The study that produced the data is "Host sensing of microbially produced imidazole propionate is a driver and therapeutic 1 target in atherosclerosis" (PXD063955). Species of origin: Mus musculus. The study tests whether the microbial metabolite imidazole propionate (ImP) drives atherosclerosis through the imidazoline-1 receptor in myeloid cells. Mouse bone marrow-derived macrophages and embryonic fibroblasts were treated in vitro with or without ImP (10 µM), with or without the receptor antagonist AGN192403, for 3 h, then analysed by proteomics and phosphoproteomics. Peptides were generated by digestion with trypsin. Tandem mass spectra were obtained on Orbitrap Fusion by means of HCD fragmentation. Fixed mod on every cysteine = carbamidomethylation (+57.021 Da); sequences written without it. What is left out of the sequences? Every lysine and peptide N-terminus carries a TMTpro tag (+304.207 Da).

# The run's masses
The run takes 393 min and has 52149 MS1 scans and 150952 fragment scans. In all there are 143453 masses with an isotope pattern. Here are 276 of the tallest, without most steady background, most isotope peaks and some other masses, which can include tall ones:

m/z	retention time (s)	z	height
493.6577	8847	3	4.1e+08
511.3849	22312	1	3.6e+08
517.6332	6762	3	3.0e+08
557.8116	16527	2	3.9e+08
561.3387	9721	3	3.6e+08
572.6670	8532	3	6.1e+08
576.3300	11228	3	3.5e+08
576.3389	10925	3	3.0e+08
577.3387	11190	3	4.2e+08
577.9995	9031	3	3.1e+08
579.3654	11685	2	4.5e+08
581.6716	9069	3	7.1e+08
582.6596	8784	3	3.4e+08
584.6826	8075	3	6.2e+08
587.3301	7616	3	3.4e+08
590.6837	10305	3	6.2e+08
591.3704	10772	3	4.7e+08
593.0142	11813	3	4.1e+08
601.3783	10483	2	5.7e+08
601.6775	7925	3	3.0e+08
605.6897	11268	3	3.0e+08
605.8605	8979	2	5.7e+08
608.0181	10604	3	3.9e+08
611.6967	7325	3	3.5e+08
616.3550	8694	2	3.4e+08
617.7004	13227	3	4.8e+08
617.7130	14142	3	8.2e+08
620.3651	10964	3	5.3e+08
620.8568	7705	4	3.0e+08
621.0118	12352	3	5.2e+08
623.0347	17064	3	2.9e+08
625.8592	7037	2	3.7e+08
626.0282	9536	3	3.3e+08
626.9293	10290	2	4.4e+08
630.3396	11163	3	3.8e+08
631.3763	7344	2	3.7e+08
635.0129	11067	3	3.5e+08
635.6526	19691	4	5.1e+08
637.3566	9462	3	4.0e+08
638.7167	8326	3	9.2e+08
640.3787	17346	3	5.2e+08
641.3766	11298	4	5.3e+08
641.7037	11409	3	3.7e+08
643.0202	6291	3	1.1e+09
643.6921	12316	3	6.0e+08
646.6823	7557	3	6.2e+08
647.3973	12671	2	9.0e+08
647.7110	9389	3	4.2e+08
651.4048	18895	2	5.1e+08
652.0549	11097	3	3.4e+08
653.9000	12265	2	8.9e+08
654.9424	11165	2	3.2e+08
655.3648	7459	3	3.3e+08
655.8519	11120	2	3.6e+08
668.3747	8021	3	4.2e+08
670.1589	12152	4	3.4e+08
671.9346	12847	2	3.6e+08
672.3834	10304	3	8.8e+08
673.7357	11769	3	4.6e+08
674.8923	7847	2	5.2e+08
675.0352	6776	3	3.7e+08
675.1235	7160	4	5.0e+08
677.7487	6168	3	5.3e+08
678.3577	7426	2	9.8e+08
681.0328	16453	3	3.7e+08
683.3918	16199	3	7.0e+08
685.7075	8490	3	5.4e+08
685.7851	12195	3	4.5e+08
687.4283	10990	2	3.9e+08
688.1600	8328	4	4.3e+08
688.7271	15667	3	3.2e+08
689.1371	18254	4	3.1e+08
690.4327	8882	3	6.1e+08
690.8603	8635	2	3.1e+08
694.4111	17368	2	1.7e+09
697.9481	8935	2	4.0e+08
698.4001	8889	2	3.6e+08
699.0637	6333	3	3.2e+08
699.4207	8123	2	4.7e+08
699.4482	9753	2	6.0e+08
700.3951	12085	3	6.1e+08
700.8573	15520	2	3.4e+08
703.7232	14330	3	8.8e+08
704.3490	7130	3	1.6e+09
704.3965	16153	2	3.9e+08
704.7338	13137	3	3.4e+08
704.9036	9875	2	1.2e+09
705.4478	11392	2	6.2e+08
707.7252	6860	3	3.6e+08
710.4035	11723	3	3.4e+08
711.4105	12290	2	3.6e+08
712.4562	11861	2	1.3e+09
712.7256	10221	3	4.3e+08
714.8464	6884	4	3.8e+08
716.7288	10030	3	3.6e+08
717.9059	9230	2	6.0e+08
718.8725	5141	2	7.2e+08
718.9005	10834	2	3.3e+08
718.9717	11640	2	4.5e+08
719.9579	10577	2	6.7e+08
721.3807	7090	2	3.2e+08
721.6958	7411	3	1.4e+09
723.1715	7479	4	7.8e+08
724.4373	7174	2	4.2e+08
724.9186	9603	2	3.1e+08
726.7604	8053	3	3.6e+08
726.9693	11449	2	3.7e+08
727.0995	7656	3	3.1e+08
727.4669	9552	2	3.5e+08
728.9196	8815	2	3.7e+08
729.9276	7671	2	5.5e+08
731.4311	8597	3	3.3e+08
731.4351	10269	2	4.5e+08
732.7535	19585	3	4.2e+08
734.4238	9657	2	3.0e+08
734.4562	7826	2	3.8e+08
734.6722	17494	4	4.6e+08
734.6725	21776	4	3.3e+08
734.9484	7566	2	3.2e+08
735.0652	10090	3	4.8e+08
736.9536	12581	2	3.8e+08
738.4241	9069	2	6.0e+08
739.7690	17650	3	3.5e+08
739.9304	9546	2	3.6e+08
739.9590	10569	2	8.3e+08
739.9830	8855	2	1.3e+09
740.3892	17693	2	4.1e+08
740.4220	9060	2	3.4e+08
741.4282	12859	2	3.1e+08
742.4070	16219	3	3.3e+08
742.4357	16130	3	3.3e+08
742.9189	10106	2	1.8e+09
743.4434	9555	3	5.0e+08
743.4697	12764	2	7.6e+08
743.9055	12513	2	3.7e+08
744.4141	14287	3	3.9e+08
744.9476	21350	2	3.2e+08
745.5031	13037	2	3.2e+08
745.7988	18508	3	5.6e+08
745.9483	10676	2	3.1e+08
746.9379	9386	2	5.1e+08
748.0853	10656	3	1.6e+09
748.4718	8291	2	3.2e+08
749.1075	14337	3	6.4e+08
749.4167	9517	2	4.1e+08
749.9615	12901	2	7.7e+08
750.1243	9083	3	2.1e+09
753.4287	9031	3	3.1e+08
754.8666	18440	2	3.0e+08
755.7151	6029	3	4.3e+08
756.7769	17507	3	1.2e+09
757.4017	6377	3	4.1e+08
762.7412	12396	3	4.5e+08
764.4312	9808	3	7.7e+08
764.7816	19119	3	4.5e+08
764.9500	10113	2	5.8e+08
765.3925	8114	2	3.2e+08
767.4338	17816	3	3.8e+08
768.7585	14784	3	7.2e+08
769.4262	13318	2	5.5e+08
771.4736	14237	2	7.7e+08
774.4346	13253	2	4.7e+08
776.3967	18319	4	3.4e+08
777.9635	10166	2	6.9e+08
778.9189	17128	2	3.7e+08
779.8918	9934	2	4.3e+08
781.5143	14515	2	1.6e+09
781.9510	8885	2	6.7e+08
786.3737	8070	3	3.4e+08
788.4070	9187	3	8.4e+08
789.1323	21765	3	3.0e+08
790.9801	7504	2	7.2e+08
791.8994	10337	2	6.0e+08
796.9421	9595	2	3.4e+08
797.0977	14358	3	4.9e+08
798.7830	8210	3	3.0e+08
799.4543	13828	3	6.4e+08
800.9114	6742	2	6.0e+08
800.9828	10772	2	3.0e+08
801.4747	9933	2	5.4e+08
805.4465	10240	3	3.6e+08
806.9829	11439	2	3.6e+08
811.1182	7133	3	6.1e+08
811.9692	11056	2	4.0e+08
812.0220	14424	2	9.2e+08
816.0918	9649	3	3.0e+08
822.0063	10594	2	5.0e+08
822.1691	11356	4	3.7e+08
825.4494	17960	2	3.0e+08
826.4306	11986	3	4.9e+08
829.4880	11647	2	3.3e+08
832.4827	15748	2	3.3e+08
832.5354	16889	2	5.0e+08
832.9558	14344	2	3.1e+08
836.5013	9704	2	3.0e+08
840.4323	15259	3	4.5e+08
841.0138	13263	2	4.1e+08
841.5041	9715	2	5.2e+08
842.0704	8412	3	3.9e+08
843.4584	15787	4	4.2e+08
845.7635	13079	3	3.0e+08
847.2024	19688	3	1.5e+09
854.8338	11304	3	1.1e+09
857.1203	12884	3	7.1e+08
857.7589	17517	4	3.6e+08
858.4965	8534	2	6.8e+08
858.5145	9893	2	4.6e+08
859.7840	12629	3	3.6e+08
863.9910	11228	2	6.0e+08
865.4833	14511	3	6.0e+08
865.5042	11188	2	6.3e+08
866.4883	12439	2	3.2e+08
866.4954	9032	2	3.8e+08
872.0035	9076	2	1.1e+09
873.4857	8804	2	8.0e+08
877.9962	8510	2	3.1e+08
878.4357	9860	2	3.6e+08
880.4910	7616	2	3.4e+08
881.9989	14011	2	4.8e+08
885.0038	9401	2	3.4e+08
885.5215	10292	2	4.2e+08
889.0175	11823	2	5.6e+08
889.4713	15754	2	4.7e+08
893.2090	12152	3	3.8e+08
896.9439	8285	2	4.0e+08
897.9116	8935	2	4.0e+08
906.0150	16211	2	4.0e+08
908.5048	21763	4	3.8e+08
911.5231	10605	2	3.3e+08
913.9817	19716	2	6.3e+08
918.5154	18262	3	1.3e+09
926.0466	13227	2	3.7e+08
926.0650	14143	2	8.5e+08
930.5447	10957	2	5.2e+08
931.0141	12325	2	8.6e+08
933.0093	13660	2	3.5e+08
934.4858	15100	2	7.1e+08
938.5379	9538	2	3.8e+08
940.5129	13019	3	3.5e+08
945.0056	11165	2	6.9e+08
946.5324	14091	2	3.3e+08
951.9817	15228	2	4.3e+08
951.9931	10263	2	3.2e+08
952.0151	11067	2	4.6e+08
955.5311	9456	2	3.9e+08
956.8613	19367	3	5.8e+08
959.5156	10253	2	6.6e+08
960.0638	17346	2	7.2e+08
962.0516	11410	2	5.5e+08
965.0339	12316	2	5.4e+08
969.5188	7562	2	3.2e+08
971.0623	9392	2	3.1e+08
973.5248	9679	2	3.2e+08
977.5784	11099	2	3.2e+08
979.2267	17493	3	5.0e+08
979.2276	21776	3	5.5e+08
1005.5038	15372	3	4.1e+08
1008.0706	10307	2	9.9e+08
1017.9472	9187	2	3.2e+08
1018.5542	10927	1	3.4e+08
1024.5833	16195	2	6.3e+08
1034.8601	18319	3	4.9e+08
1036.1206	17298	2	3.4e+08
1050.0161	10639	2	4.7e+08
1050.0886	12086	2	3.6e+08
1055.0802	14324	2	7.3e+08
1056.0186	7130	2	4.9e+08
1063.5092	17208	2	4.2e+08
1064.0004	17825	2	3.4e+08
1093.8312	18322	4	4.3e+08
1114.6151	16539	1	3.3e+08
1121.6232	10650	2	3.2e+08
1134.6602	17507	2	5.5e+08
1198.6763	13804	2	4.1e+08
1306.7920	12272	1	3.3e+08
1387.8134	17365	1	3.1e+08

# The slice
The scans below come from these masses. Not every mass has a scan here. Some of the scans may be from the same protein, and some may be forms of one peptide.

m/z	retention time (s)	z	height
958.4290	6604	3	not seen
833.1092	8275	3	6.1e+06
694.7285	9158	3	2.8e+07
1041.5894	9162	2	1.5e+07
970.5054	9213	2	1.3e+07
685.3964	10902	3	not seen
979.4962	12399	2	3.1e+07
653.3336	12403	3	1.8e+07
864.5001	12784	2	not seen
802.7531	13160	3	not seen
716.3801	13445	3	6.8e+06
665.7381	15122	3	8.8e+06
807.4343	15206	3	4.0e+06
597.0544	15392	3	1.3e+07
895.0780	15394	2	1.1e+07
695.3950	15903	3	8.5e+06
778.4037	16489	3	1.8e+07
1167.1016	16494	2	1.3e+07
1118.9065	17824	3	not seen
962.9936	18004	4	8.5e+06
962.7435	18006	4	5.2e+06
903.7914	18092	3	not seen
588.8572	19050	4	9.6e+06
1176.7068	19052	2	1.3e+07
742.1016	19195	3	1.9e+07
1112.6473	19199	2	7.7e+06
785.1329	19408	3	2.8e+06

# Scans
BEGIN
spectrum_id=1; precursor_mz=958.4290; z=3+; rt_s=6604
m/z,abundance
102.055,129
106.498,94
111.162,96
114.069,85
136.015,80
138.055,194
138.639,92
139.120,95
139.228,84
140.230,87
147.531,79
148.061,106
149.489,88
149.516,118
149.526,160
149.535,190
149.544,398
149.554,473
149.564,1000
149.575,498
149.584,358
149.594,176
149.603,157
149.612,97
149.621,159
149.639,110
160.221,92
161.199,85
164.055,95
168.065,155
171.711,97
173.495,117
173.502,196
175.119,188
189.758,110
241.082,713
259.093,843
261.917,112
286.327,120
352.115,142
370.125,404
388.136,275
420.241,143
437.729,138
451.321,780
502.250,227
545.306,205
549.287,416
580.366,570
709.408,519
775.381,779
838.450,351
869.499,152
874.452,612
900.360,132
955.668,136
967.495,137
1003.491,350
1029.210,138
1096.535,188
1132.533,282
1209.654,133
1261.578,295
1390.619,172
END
Annotation:
ion	m/z
y1	451.321
y2	580.366
y3	709.408
y4	838.450
y5	967.495
y6	1096.535
b1	420.241
b2	549.287
b4	775.381
b5	874.452
b6	1003.491
b7	1132.533
b8	1261.578
b9	1390.619
int. EEE-H2O	370.125
int. EEE	388.136
immonium E	102.055
Leading candidate: DEPEVEEEEEEEEEEEEK
ID confidence: near certain
Lower-ranked matches: none in contention
Source protein: Solute carrier family 4 (anion exchanger), member 1, adaptor protein (Slc4a1ap, E9PX68)

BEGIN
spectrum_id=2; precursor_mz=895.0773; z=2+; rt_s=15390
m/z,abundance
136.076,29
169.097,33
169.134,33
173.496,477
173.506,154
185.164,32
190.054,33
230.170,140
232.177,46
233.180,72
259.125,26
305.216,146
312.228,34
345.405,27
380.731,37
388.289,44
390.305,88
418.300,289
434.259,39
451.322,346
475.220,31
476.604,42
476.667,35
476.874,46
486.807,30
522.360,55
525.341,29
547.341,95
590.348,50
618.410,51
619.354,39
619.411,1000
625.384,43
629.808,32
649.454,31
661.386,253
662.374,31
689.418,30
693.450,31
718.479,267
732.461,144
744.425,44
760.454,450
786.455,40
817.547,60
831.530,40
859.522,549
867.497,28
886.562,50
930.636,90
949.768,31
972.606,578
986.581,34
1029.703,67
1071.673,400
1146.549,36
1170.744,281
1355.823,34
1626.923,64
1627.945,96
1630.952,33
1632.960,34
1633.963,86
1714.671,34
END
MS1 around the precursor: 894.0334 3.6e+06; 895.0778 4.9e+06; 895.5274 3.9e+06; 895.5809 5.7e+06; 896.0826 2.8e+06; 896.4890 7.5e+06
Annotation:
ion	m/z
y1	451.322
y2	522.360
y3	619.411
y4	718.479
y5	817.547
y6	930.636
y7	1029.703
b1	418.300
b2	547.341
b3	661.386
b4	760.454
b5	859.522
b6	972.606
b7	1071.673
b8	1170.744
a1	390.305
a4	732.461
a5	831.530
parent-NH3^2	886.562
int. PA	169.097
int. VVL	312.228
tag ion	305.216
Leading candidate: IENVVLVVPAK
ID confidence: near certain
Lower-ranked matches: none in contention
Source protein: Xaa-Pro aminopeptidase 1 (Xpnpep1, Q6P1B1)

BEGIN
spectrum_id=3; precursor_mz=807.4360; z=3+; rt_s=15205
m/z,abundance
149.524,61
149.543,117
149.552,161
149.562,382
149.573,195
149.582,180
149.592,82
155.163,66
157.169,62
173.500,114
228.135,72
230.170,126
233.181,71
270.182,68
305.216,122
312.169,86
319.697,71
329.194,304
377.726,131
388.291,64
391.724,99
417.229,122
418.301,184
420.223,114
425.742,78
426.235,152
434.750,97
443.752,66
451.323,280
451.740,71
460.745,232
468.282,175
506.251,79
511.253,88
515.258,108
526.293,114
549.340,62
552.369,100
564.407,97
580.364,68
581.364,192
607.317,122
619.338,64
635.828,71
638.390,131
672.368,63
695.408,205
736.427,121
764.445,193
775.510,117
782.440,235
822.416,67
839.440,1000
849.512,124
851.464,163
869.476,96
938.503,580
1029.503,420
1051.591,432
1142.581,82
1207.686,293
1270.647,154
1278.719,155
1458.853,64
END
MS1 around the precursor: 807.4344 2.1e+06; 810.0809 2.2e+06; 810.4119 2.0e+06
Annotation:
ion	m/z
y3	329.194
y5	515.258
y8	839.440
y8^2	420.223
y9	938.503
y10	1051.591
y12	1207.686
y13	1278.719
b1	468.282
b2	581.364
b3	638.390
b4	695.408
b5	782.440
b6	869.476
b7	1029.503
b8	1142.581
b10	1270.647
y3-NH3	312.169
y8-NH3	822.416
b6-H2O	851.464
int. VQ	228.135
int. GVL	270.182
int. PVQGE	511.253
tag ion	305.216
Leading candidate: YLGGSSCIAGVLVPVQGEPGR
ID confidence: near certain
Lower-ranked matches: none in contention
Source protein: Epiplakin (Eppk1, Q8R0W0)

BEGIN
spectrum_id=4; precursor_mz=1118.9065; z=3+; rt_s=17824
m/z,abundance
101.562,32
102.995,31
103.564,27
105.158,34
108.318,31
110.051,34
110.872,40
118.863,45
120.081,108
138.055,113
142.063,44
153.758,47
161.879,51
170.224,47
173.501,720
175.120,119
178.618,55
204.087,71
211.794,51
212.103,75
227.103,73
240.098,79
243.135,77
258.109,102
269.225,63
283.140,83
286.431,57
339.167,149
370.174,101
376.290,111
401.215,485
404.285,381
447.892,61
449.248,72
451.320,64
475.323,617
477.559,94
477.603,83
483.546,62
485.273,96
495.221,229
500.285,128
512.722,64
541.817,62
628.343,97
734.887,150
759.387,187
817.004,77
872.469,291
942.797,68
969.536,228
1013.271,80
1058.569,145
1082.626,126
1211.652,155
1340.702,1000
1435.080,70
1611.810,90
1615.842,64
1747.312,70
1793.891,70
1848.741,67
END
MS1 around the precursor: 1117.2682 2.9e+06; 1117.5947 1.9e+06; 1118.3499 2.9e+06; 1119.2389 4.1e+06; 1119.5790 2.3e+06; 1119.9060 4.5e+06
Annotation:
ion	m/z
y1	175.120
y3	401.215
y4	500.285
y5	628.343
y6	759.387
y7	872.469
y9	1058.569
y12	1340.702
y15	1611.810
b1	404.285
b2	475.323
b7	969.536
b8	1082.626
b12	1615.842
a1	376.290
int. PN	212.103
int. PE	227.103
int. EQ-H2O	240.098
int. LE	243.135
int. EQ	258.109
int. PNA	283.140
int. PNAS	370.174
int. PPNAD	495.221
immonium F	120.081
Leading candidate: VAPPNADLEQEFQDGVPNASVIMQVPER
ID confidence: near certain
Lower-ranked matches: none in contention
Source protein: Mitochondrial fission factor (Mff, Q6PCP5)

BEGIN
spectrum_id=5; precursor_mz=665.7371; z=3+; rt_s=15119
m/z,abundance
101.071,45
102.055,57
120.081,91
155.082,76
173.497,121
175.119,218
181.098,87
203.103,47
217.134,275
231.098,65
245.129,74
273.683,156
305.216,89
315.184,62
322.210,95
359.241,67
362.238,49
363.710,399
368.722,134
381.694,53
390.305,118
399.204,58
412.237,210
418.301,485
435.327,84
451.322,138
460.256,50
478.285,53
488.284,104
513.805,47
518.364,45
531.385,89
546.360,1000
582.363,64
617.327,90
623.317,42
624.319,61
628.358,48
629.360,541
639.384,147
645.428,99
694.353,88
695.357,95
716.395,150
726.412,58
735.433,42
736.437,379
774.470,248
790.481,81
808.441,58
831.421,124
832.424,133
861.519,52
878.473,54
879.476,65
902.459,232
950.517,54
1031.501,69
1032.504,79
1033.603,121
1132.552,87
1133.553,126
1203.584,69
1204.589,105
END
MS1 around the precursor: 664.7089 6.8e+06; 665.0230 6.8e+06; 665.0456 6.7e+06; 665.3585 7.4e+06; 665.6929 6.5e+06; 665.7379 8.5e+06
Annotation:
ion	m/z
y1	451.322
y2	582.363
y3	639.384
y4	736.437
y4^2	368.722
b1	362.238
b4	629.360
b5	726.412
b8	1033.603
tag ion	305.216
Leading candidate: GPP[+15.9949]GPPPLILPGMK
ID confidence: likely
Lower-ranked matches: none in contention
Source protein: Collagen alpha-2(IV) chain (Col4a2, P08122), if the peptide is right

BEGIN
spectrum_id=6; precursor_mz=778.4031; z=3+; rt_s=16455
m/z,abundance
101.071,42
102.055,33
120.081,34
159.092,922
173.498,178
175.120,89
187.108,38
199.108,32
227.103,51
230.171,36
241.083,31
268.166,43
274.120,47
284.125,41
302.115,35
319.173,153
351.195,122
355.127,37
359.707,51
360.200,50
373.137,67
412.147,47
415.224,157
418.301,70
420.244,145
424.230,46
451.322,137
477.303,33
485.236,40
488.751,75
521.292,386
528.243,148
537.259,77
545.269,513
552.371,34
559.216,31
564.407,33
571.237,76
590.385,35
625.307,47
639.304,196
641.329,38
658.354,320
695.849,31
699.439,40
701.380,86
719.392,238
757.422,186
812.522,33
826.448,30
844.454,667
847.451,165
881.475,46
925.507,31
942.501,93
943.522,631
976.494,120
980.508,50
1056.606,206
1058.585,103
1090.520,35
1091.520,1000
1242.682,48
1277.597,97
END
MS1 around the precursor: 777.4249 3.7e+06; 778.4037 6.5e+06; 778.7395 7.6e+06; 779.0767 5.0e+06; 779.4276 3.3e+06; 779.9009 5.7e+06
Annotation:
ion	m/z
y1	175.120
y3	319.173
y5	545.269
y6	658.354
y7	757.422
y8	844.454
y9	943.522
y10	1056.606
y11	1242.682
b1	420.244
b2	521.292
b4	719.392
b5	847.451
b6	976.494
b7	1091.520
b8	1277.597
y5-NH3	528.243
y6-NH3	641.329
y8-H2O	826.448
y9-H2O	925.507
b4-H2O	701.380
int. VS	187.108
int. TP	199.108
int. PE	227.103
int. DW-CO	274.120
int. PEG	284.125
int. DW	302.115
int. QED-H2O	355.127
int. QED	373.137
int. QEDW	559.216
int. PTQED	571.237
immonium Q	101.071
immonium E	102.055
immonium W	159.092
Leading candidate: DTPTQEDWLVSVLPEGSR
ID confidence: near certain
Lower-ranked matches: none in contention
Source protein: Xaa-Pro aminopeptidase 1 (Xpnpep1, Q6P1B1)

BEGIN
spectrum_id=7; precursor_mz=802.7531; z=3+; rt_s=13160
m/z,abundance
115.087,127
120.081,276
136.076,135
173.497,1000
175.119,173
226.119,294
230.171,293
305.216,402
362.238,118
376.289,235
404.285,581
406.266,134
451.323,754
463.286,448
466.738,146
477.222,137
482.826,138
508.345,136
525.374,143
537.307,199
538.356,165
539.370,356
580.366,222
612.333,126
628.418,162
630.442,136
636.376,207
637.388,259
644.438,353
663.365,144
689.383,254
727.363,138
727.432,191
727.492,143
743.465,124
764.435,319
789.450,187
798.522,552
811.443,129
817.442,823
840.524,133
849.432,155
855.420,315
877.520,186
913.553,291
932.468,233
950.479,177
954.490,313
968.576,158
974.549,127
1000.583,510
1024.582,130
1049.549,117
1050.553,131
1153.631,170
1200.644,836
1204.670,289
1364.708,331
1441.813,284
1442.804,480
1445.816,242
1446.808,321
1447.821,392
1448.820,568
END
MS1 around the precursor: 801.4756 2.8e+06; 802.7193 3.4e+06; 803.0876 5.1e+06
Annotation:
ion	m/z
y1	175.119
y5	628.418
y6	727.492
y7	798.522
y8	913.553
y9	1000.583
y11	1204.670
y12	1364.708
b1	362.238
b2	463.286
b4	689.383
b5	817.442
a5	789.450
immonium F	120.081
tag ion	305.216
Leading candidate: GTPEQPQCGFSN[+0.9840]AVVQILR
ID confidence: near certain
Lower-ranked matches: none in contention
Source protein: Glutaredoxin-related protein 5, mitochondrial (Glrx5, Q80Y14)

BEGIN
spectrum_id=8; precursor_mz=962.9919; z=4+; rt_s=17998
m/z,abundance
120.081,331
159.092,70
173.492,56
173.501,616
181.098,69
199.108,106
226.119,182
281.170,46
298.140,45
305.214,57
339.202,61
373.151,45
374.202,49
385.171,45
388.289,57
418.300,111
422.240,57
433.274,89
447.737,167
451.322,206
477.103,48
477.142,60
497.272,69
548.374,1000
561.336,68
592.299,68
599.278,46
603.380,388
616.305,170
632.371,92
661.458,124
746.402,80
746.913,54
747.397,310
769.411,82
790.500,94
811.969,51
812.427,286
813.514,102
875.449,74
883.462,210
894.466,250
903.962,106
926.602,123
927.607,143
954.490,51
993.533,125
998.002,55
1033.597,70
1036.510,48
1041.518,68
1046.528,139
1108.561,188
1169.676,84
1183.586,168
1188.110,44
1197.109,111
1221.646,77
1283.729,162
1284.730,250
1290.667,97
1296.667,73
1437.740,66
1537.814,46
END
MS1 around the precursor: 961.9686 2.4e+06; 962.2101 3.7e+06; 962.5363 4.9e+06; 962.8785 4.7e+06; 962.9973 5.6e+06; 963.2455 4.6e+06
Annotation:
ion	m/z
y5	616.305
y7	812.427
y8	883.462
y9	1046.528
y10	1183.586
y10^2	592.299
y11	1296.667
y14	1537.814
y14^2	769.411
y16^2	875.449
y17^2	903.962
y18^2	954.490
y19^2	998.002
y20^2	1041.518
y23^2	1197.109
b1	433.274
b2	561.336
b3	632.371
b4	747.397
b5	894.466
b6	993.533
b7	1108.561
b8	1221.646
y5-NH3	599.278
y23-H2O^2	1188.110
b9-H2O	1290.667
b10-H2O	1437.740
int. PT-H2O	181.098
int. PT	199.108
immonium F	120.081
tag ion	305.214
Leading candidate: QQADFVDLSFPTISSTGPN[+0.9840]GAIIHYAPVPETNR at M+1
ID confidence: very likely
Lower-ranked matches: none in contention
Source protein: Xaa-Pro aminopeptidase 1 (Xpnpep1, Q6P1B1)

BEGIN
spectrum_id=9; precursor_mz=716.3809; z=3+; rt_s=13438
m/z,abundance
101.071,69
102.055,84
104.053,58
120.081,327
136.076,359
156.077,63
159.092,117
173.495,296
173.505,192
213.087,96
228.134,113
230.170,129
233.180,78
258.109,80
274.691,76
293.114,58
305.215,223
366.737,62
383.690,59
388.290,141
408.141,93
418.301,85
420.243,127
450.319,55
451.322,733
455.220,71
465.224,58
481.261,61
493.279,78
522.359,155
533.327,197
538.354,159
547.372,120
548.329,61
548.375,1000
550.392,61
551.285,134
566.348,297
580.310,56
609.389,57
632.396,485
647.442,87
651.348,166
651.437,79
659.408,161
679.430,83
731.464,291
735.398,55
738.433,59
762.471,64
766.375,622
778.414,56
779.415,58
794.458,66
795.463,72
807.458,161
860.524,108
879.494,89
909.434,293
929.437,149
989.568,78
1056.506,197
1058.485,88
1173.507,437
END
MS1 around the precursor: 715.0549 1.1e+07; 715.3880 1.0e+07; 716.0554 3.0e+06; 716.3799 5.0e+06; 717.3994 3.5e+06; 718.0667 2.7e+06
Annotation:
ion	m/z
y1	451.322
y2	548.375
y2^2	274.691
y3	647.442
y4	762.471
b2	493.279
b3	580.310
b4	651.348
b5	766.375
b6	929.437
b7	1058.485
b8	1173.507
int. DYE	408.141
immonium E	102.055
immonium M	104.053
immonium Y	136.076
tag ion	305.215
Leading candidate: GMSADYEDVLDVPK
ID confidence: near certain
Lower-ranked matches: none in contention
Source protein: Zinc finger CCHC domain-containing protein 9 (Zcchc9, Q8R1J3)

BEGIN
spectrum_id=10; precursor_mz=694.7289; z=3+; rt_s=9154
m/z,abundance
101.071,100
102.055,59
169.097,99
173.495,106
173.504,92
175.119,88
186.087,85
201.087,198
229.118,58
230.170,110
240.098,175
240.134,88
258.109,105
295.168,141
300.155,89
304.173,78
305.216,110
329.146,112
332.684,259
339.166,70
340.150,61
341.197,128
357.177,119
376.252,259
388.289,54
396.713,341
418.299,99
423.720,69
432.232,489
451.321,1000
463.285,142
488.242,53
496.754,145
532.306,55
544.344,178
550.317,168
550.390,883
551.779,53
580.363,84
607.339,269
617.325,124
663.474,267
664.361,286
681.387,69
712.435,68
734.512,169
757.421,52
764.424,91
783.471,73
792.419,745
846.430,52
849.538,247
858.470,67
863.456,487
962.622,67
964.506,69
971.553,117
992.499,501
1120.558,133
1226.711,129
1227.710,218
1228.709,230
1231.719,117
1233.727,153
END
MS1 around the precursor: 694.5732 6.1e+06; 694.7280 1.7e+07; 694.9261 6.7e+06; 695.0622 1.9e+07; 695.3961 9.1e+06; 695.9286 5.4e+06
Annotation:
ion	m/z
y1	451.321
y2	550.390
y3	663.474
y4	734.512
y5	849.538
y6	962.622
b1	376.252
b2	463.285
b3	550.317
b4	607.339
b5	664.361
b6	792.419
b7	863.456
b8	992.499
b9	1120.558
b3-H2O	532.306
b7-NH3	846.430
a6	764.424
a8	964.506
int. GQ	186.087
int. AE	201.087
int. LD	229.118
int. EQ-H2O	240.098
int. EQ	258.109
int. LDA	300.155
int. QAE	329.146
int. QLD	357.177
immonium Q	101.071
immonium E	102.055
tag ion	305.216
Leading candidate: ASSGGQAEQLDALVK
ID confidence: near certain
Lower-ranked matches: none in contention
Source protein: Glutaredoxin-related protein 5, mitochondrial (Glrx5, Q80Y14)

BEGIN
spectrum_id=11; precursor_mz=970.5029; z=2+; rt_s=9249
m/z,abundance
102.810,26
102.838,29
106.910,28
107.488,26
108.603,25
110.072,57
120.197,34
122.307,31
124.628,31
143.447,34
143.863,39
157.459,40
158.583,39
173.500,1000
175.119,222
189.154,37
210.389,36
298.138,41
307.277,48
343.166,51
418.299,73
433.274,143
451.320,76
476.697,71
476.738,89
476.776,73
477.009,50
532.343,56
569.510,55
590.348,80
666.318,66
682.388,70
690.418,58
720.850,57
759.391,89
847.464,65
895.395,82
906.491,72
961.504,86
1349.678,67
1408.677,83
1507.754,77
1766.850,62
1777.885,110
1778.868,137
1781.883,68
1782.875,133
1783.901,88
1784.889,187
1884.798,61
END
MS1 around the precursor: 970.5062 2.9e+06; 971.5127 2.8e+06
Annotation:
ion	m/z
y1	175.119
y13	1408.677
y14	1507.754
b1	433.274
b2	532.343
b4	690.418
b6	906.491
b10-H2O	1349.678
parent-H2O^2	961.504
Leading candidate: QVSASELCTSGILDR
ID confidence: very likely
Lower-ranked matches: none in contention
Source protein: Epiplakin (Eppk1, Q8R0W0)

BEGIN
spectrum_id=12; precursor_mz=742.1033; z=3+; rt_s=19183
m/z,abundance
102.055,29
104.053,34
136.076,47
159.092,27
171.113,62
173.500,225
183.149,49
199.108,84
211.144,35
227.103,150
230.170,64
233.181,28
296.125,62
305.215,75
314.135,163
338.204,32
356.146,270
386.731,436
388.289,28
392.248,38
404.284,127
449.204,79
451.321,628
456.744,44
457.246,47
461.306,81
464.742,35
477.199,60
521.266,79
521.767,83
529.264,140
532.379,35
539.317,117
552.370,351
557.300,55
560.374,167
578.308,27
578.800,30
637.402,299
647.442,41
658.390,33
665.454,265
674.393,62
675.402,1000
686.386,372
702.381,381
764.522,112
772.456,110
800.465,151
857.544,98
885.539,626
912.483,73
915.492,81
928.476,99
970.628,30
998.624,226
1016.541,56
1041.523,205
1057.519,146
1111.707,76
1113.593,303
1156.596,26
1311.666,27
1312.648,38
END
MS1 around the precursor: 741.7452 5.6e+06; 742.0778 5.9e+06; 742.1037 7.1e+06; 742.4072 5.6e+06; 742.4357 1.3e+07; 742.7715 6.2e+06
Annotation:
ion	m/z
y1	451.321
y2	637.402
y3	800.465
y4	915.492
y5	1016.541
y6	1113.593
y6^2	557.300
b1	404.284
b2	461.306
b3	560.374
b4	675.402
b5	772.456
b6	885.539
b7	998.624
b8	1111.707
a3	532.379
a6	857.544
a7	970.628
int. PT-CO	171.113
int. PL-CO	183.149
int. PT	199.108
int. PL	211.144
int. PTD-H2O	296.125
int. PTD	314.135
int. PTDY	477.199
immonium Y	136.076
immonium W	159.092
tag ion	305.215
Leading candidate: VGVDPLIIPTDYWK
ID confidence: near certain
Lower-ranked matches: none in contention
Source protein: Xaa-Pro aminopeptidase 1 (Xpnpep1, Q6P1B1)
Probably mixed in: SFYPEEVSSMVLTK [z=3] - b2 539.317, y2 552.370, y3 665.454, b3 702.381, y4 764.522, b5 928.476, b6 1057.519, b7 1156.596

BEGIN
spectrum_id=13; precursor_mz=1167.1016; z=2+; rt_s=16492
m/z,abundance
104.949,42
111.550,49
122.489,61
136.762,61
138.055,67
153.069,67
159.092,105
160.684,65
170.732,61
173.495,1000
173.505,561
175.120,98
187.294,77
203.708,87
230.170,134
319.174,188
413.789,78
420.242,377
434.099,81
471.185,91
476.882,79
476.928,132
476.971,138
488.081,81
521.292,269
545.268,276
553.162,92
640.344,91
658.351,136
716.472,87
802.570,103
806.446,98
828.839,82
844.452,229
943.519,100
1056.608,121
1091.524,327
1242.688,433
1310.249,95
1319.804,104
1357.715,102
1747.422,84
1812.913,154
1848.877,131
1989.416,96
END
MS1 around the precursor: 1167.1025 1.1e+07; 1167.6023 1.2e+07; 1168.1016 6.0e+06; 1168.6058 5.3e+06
Same neutral mass as scan 6, at another charge. The peaks in common include that scan's y1, y3, y5, y6, y8, y9, y10 and y11.
Annotation:
ion	m/z
y1	175.120
y3	319.174
y5	545.268
y6	658.351
y8	844.452
y9	943.519
y10	1056.608
y11	1242.688
y12	1357.715
y16	1812.913
b1	420.242
b2	521.292
b7	1091.524
y6-H2O	640.344
immonium W	159.092
Leading candidate: DTPTQEDWLVSVLPEGSR
ID confidence: near certain
Lower-ranked matches: none in contention
Source protein: Xaa-Pro aminopeptidase 1 (Xpnpep1, Q6P1B1)

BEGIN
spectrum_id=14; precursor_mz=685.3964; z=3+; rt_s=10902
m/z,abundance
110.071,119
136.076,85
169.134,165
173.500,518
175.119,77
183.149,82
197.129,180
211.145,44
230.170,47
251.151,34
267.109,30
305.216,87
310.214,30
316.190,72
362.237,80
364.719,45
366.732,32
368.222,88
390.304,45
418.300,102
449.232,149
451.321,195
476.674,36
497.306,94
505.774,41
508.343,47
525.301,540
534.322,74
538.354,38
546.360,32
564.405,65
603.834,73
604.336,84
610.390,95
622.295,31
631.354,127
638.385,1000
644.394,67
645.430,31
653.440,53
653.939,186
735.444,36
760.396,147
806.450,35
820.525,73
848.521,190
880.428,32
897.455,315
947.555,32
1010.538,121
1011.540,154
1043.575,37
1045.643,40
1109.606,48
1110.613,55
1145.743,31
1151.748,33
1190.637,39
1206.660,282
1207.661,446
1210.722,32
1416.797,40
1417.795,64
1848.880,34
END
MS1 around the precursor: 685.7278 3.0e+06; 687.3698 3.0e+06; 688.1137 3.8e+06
Annotation:
ion	m/z
y1	175.119
y5	631.354
y6	760.396
y7	897.455
y7^2	449.232
y8	1010.538
y8^2	505.774
y9	1109.606
y10	1206.660
y10^2	603.834
y12	1416.797
b1	362.237
b2	525.301
b3	638.385
b4	735.444
b5	848.521
y7-NH3	880.428
a2	497.306
a3	610.390
a5	820.525
int. PV-CO	169.134
int. IP-CO	183.149
int. PV	197.129
int. IP	211.145
int. IH	251.151
int. HE	267.109
int. IPV	310.214
immonium H	110.071
immonium Y	136.076
tag ion	305.216
y10^2 M+1	604.336
y8 M+1	1011.540
y9 M+1	1110.613
y12 M+1	1417.795
Leading candidate: GYIPIPVIHEQNITR
ID confidence: very likely
Lower-ranked matches: none in contention

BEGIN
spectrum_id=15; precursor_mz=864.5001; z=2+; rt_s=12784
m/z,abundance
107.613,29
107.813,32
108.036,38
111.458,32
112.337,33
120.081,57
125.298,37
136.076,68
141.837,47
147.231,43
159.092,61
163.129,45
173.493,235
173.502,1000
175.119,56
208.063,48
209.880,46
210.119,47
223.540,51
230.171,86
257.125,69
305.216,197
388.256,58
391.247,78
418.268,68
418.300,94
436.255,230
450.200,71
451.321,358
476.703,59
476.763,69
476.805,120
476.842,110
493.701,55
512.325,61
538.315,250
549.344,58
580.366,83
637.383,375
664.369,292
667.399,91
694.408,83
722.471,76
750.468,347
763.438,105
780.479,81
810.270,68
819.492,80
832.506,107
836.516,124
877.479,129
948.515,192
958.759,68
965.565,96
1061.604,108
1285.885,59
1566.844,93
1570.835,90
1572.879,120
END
Annotation:
ion	m/z
y1	451.321
y3	667.399
y4	780.479
y6	965.565
b1	436.255
b2	549.344
b3	664.369
b4	763.438
b5	877.479
b6	948.515
b7	1061.604
tag ion	305.216
Leading candidate: MIDVNALTDK
ID confidence: near certain
Lower-ranked matches: none in contention
Source protein: Xaa-Pro aminopeptidase 1 (Xpnpep1, Q6P1B1)

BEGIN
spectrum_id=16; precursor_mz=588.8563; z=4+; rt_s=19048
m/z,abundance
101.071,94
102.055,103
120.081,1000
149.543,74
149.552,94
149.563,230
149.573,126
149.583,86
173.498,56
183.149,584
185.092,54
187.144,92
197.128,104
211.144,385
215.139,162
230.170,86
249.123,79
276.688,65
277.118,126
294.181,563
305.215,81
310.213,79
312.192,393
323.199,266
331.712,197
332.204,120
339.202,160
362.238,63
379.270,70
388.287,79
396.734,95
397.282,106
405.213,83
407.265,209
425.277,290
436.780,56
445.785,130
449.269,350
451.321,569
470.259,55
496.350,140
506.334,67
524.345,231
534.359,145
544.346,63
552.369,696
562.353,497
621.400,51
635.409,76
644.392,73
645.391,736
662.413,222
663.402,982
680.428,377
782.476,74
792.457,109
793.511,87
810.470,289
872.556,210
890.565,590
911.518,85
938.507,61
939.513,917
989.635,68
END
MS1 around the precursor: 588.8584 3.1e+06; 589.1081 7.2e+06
Annotation:
ion	m/z
y1	451.321
y2	552.369
y2^2	276.688
y3	680.428
y4	793.511
y5	890.565
y5^2	445.785
y6	989.635
b1	362.238
b2	449.269
b3	562.353
b4	663.402
b5	810.470
b6	939.513
y3-H2O	662.413
y3-H2O^2	331.712
y3-NH3^2	332.204
y5-H2O	872.556
y5-H2O^2	436.780
b3-H2O	544.346
b4-H2O	645.391
b5-H2O	792.457
a3	534.359
a4	635.409
a5	782.476
a6	911.518
int. PL-CO	183.149
int. LT-CO	187.144
int. VP	197.128
int. PL	211.144
int. LT	215.139
int. TF	249.123
int. FE	277.118
int. PLT-H2O	294.181
int. LVP	310.213
int. PLT	312.192
int. PIQ	339.202
int. PLTL	425.277
int. PLTLV	524.345
int. PLTLVP	621.400
immonium Q	101.071
immonium E	102.055
immonium F	120.081
tag ion	305.215
Leading candidate: GSLTFEPLTLVPIQTK
ID confidence: near certain
Lower-ranked matches: none in contention
Source protein: Xaa-Pro aminopeptidase 1 (Xpnpep1, Q6P1B1)

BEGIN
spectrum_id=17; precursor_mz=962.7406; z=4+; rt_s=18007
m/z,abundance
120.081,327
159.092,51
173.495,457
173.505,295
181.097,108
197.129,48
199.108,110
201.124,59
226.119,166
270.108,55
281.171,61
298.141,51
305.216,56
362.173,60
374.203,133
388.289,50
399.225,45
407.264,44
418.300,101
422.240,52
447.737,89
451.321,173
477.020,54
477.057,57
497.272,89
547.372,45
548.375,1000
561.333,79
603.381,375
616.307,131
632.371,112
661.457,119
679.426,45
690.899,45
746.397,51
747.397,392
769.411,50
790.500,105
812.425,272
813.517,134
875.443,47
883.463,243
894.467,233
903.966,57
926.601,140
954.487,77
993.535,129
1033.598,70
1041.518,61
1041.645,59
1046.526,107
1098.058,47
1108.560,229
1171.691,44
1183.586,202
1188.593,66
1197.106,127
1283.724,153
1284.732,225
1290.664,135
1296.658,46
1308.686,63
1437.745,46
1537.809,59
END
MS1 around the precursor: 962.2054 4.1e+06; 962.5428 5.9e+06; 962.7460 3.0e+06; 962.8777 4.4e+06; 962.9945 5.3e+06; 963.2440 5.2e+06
Annotation:
ion	m/z
y5	616.307
y7	812.425
y8	883.463
y9	1046.526
y10	1183.586
y11	1296.658
y14	1537.809
y14^2	769.411
y16^2	875.443
y17^2	903.966
y18^2	954.487
y20^2	1041.518
y21^2	1098.058
y23^2	1197.106
b2	561.333
b3	632.371
b4	747.397
b5	894.467
b6	993.535
b7	1108.560
b9	1308.686
y23-NH3^2	1188.593
b9-H2O	1290.664
b10-H2O	1437.745
int. GPN[+0.9840]	270.108
int. DFV	362.173
int. PTIS	399.225
immonium F	120.081
tag ion	305.216
Leading candidate: QQADFVDLSFPTISSTGPN[+0.9840]GAIIHYAPVPETNR
ID confidence: near certain
Lower-ranked matches: none in contention
Source protein: Xaa-Pro aminopeptidase 1 (Xpnpep1, Q6P1B1)

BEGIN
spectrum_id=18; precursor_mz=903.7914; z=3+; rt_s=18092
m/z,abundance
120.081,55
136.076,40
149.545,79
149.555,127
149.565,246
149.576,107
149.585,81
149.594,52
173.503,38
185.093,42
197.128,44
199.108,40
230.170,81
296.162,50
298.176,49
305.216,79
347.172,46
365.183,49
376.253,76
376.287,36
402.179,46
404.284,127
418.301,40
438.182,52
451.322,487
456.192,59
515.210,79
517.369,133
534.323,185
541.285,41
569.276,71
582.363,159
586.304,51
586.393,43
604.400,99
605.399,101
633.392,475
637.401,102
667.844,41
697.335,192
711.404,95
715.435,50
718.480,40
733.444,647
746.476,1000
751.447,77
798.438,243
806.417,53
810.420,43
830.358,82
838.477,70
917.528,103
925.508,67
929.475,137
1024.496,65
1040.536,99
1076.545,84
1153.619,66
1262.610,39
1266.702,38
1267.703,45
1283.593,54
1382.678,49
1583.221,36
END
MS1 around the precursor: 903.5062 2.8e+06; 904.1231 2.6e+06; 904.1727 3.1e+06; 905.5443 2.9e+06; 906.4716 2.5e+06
Annotation:
ion	m/z
y1	451.322
y2	582.363
y3	711.404
y4	798.438
y5	929.475
y6	1076.545
y8	1262.610
b1	404.284
b2	517.369
b3	604.400
b4	733.444
b6	917.528
b3-H2O	586.393
b4-H2O	715.435
a1	376.287
int. PSSQD	515.210
immonium F	120.081
tag ion	305.216
Leading candidate: VLSEPSSQDSLDAFMSEMK
ID confidence: near certain
Lower-ranked matches: none in contention
Source protein: Solute carrier family 4 (anion exchanger), member 1, adaptor protein (Slc4a1ap, E9PX68)

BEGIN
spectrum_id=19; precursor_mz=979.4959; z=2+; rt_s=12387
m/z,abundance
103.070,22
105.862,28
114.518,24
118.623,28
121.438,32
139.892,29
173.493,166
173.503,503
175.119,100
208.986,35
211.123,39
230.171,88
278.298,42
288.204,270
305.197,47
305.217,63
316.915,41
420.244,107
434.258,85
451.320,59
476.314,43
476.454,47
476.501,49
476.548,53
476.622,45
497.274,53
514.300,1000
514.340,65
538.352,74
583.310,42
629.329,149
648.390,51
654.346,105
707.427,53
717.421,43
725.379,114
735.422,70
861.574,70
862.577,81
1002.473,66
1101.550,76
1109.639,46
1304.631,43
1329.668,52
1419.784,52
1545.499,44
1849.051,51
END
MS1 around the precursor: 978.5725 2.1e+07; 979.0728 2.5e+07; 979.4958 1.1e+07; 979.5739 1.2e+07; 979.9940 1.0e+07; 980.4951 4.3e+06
Annotation:
ion	m/z
y1	175.119
y2	288.204
y4	514.300
y5	629.329
y11	1304.631
b1	420.244
b2	583.310
b3	654.346
b4	725.379
b6	1002.473
b7	1101.550
b9	1329.668
y4-NH3	497.274
tag ion	305.217
Leading candidate: DYAAYNVLDDPELR
ID confidence: near certain
Lower-ranked matches: none in contention
Source protein: Glutaredoxin-related protein 5, mitochondrial (Glrx5, Q80Y14)

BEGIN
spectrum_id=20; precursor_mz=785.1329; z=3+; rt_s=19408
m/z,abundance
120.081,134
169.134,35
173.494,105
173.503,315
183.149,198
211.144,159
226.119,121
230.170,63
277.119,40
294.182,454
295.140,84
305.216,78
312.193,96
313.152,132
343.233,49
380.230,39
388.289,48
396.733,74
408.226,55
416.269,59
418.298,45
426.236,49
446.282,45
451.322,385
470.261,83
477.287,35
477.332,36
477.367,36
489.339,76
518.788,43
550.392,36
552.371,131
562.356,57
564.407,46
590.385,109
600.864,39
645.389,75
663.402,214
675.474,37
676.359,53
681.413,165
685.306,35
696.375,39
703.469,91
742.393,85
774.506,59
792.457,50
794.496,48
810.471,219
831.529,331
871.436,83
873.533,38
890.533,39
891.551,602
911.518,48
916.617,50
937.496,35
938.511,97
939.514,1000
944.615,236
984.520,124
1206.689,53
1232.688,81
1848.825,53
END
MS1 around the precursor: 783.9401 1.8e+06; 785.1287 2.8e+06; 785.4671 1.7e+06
Compared with scan 16, the neutral mass is about 0.98 Da heavier. Recurring here: that scan's b3, b4, b5, b6, y1 and y2. Moved by the same mass, divided by the ion's charge: that scan's y3 to 681.413, y4 to 794.496, y5 to 891.551, y5^2 to 446.282.
Annotation:
ion	m/z
y1	451.322
y2	552.371
y3	681.413
y4	794.496
y5	891.551
y5^2	446.282
b3	562.356
b4	663.402
b5	810.471
b6	939.514
y5-H2O	873.533
b4-H2O	645.389
b5-H2O	792.457
b9-H2O	1232.688
a6	911.518
int. PL-CO	183.149
int. PL	211.144
int. FE	277.119
int. PLT-H2O	294.182
int. PLT	312.193
immonium F	120.081
tag ion	305.216
Leading candidate: GSLTFEPLTLVPIQ[+0.9840]TK
ID confidence: near certain
Lower-ranked matches: none in contention
Source protein: Xaa-Pro aminopeptidase 1 (Xpnpep1, Q6P1B1)

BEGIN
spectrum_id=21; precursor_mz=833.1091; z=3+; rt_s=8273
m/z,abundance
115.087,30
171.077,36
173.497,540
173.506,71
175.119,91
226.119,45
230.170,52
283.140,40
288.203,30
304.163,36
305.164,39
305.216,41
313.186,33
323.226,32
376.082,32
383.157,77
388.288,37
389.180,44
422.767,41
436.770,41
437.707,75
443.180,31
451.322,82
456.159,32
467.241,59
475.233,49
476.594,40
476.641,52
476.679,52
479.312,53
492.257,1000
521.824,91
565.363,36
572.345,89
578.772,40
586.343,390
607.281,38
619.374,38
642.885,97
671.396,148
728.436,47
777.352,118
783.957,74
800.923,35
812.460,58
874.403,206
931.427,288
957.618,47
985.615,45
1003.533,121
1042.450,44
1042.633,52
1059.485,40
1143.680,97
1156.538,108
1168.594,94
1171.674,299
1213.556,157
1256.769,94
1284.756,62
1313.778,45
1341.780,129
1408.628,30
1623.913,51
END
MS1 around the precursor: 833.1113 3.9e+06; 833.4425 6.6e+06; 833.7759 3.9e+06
Annotation:
ion	m/z
y1	175.119
y4	492.257
y5	607.281
y7	777.352
y7^2	389.180
y8	874.403
y8^2	437.707
y9	931.427
y10	1059.485
y11	1156.538
y11^2	578.772
y12	1213.556
b6^2	436.770
b7	985.615
b8	1042.633
b8^2	521.824
b9	1171.674
b9^2	586.343
b10	1284.756
b10^2	642.885
b11	1341.780
b11^2	671.396
b13^2	783.957
b14	1623.913
b14^2	812.460
b18^2	1003.533
y2-NH3	305.164
y4-NH3	475.233
y10-NH3	1042.450
a7	957.618
a9	1143.680
a10	1256.769
a11	1313.778
int. P[+15.9949]G	171.077
int. PQ	226.119
int. GPQ	283.140
int. PP[+15.9949]GD	383.157
tag ion	305.216
Leading candidate: RGLP[+15.9949]GALGEIGPQGPP[+15.9949]GDP[+15.9949]GFR
ID confidence: likely
Lower-ranked matches: none in contention
Source protein: Collagen alpha-2(IV) chain (Col4a2, P08122), if the peptide is right

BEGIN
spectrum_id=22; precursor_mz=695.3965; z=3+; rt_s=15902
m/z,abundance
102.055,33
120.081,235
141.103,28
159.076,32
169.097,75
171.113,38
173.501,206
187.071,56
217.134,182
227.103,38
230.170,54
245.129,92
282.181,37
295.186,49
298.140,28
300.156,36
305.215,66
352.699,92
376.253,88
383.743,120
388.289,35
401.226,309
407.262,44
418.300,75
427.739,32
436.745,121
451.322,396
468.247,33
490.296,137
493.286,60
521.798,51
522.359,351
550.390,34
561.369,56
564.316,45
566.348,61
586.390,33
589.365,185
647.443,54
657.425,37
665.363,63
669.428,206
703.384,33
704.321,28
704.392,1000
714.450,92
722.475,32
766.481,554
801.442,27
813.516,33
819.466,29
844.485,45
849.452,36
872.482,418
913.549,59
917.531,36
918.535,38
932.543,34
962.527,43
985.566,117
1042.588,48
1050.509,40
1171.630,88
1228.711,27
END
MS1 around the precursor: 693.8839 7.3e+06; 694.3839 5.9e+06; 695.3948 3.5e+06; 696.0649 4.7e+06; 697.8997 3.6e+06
Annotation:
ion	m/z
y1	451.322
y2	522.359
y3	669.428
y4	766.481
y4^2	383.743
y5	913.549
y6^2	521.798
b1	376.253
b2	490.296
b3	589.365
b4	704.392
b5	801.442
b6	872.482
b7	985.566
b8	1042.588
b9	1171.630
a3	561.369
a6	844.485
int. PA-CO	141.103
int. GE-CO	159.076
int. PA	169.097
int. LG	171.113
int. GE	187.071
int. FP-CO	217.134
int. FP	245.129
int. PAL	282.181
int. LGE	300.156
int. PALGE	468.247
immonium E	102.055
immonium F	120.081
tag ion	305.215
Leading candidate: ANVDPALGEFPFAK
ID confidence: near certain
Lower-ranked matches: none in contention
Source protein: Zinc finger CCHC domain-containing protein 9 (Zcchc9, Q8R1J3)

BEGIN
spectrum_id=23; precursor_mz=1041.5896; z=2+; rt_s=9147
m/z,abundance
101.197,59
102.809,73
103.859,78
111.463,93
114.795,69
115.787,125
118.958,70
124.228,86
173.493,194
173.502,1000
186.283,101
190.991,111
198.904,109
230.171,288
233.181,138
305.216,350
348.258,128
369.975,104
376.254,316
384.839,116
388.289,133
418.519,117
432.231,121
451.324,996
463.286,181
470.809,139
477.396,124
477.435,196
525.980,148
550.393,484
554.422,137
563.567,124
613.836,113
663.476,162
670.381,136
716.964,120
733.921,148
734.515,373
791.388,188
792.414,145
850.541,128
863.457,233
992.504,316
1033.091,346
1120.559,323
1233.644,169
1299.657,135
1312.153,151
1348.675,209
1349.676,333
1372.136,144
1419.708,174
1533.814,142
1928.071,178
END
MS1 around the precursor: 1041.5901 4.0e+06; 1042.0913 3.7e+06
Same neutral mass as scan 10, in a different charge state and at about the same time. Recurring here: that scan's b6, b7, b8, b9, y1, y2, y3 and y4.
Annotation:
ion	m/z
y1	451.324
y2	550.393
y3	663.476
y4	734.515
b1	376.254
b2	463.286
b6	792.414
b7	863.457
b8	992.504
b9	1120.559
b10	1233.644
b11	1348.675
b12	1419.708
a1	348.258
parent-NH3^2	1033.091
tag ion	305.216
b11 M+1	1349.676
Leading candidate: ASSGGQAEQLDALVK
ID confidence: near certain
Lower-ranked matches: none in contention
Source protein: Glutaredoxin-related protein 5, mitochondrial (Glrx5, Q80Y14)

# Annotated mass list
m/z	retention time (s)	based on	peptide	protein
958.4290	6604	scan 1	DEPEVEEEEEEEEEEEEK	Slc4a1ap
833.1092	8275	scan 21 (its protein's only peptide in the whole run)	RGLP[+15.9949]GALGEIGPQGPP[+15.9949]GDP[+15.9949]GFR (uncertain)	Col4a2, if the peptide is right (rests on one peptide)
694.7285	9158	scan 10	ASSGGQAEQLDALVK	Glrx5
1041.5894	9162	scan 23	ASSGGQAEQLDALVK	Glrx5
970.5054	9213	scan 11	QVSASELCTSGILDR	Eppk1
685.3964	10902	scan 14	GYIPIPVIHEQNITR	-
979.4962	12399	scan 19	DYAAYNVLDDPELR	Glrx5
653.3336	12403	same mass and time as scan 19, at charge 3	DYAAYNVLDDPELR	Glrx5
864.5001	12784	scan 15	MIDVNALTDK	Xpnpep1
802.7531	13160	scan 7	GTPEQPQCGFSN[+0.9840]AVVQILR	Glrx5
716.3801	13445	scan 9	GMSADYEDVLDVPK	Zcchc9
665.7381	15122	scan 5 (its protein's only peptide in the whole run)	GPP[+15.9949]GPPPLILPGMK (uncertain)	Col4a2, if the peptide is right (rests on one peptide)
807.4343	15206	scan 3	YLGGSSCIAGVLVPVQGEPGR	Eppk1
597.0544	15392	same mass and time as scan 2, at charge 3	IENVVLVVPAK	Xpnpep1
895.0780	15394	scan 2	IENVVLVVPAK	Xpnpep1
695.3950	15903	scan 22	ANVDPALGEFPFAK	Zcchc9
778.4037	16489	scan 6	DTPTQEDWLVSVLPEGSR	Xpnpep1
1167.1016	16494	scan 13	DTPTQEDWLVSVLPEGSR	Xpnpep1
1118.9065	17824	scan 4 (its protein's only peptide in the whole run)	VAPPNADLEQEFQDGVPNASVIMQVPER	Mff (rests on one peptide)
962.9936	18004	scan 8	QQADFVDLSFPTISSTGPN[+0.9840]GAIIHYAPVPETNR at M+1	Xpnpep1
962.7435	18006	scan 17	QQADFVDLSFPTISSTGPN[+0.9840]GAIIHYAPVPETNR	Xpnpep1
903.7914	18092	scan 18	VLSEPSSQDSLDAFMSEMK	Slc4a1ap
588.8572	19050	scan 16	GSLTFEPLTLVPIQTK	Xpnpep1
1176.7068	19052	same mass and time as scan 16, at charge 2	GSLTFEPLTLVPIQTK	Xpnpep1
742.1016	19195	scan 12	VGVDPLIIPTDYWK	Xpnpep1
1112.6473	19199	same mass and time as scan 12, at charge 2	VGVDPLIIPTDYWK	Xpnpep1
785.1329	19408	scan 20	GSLTFEPLTLVPIQ[+0.9840]TK	Xpnpep1

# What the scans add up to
- Scans 1 and 18: 2 peptides of Solute carrier family 4 (anion exchanger), member 1, adaptor protein (Slc4a1ap, E9PX68). These scans cover residues 472-490 and 589-606 of its 744 residues.
- Scans 2, 6, 8, 12, 13, 15, 16, 17 and 20: 6 peptides of Xaa-Pro aminopeptidase 1 (Xpnpep1, Q6P1B1). These scans cover residues 99-130, 372-404, 536-546 and 555-580 of its 623 residues.
- Scans 3 and 11: 2 peptides of Epiplakin (Eppk1, Q8R0W0). These scans cover residues 2703-2717 and 2742-2762 of its 6548 residues.
- Scans 7, 10, 19 and 23: 3 peptides of Glutaredoxin-related protein 5, mitochondrial (Glrx5, Q80Y14). These scans cover residues 32-46, 56-74 and 80-93 of its 152 residues.
- Scans 9 and 22: 2 peptides of Zinc finger CCHC domain-containing protein 9 (Zcchc9, Q8R1J3). These scans cover residues 172-185 and 244-257 of its 271 residues.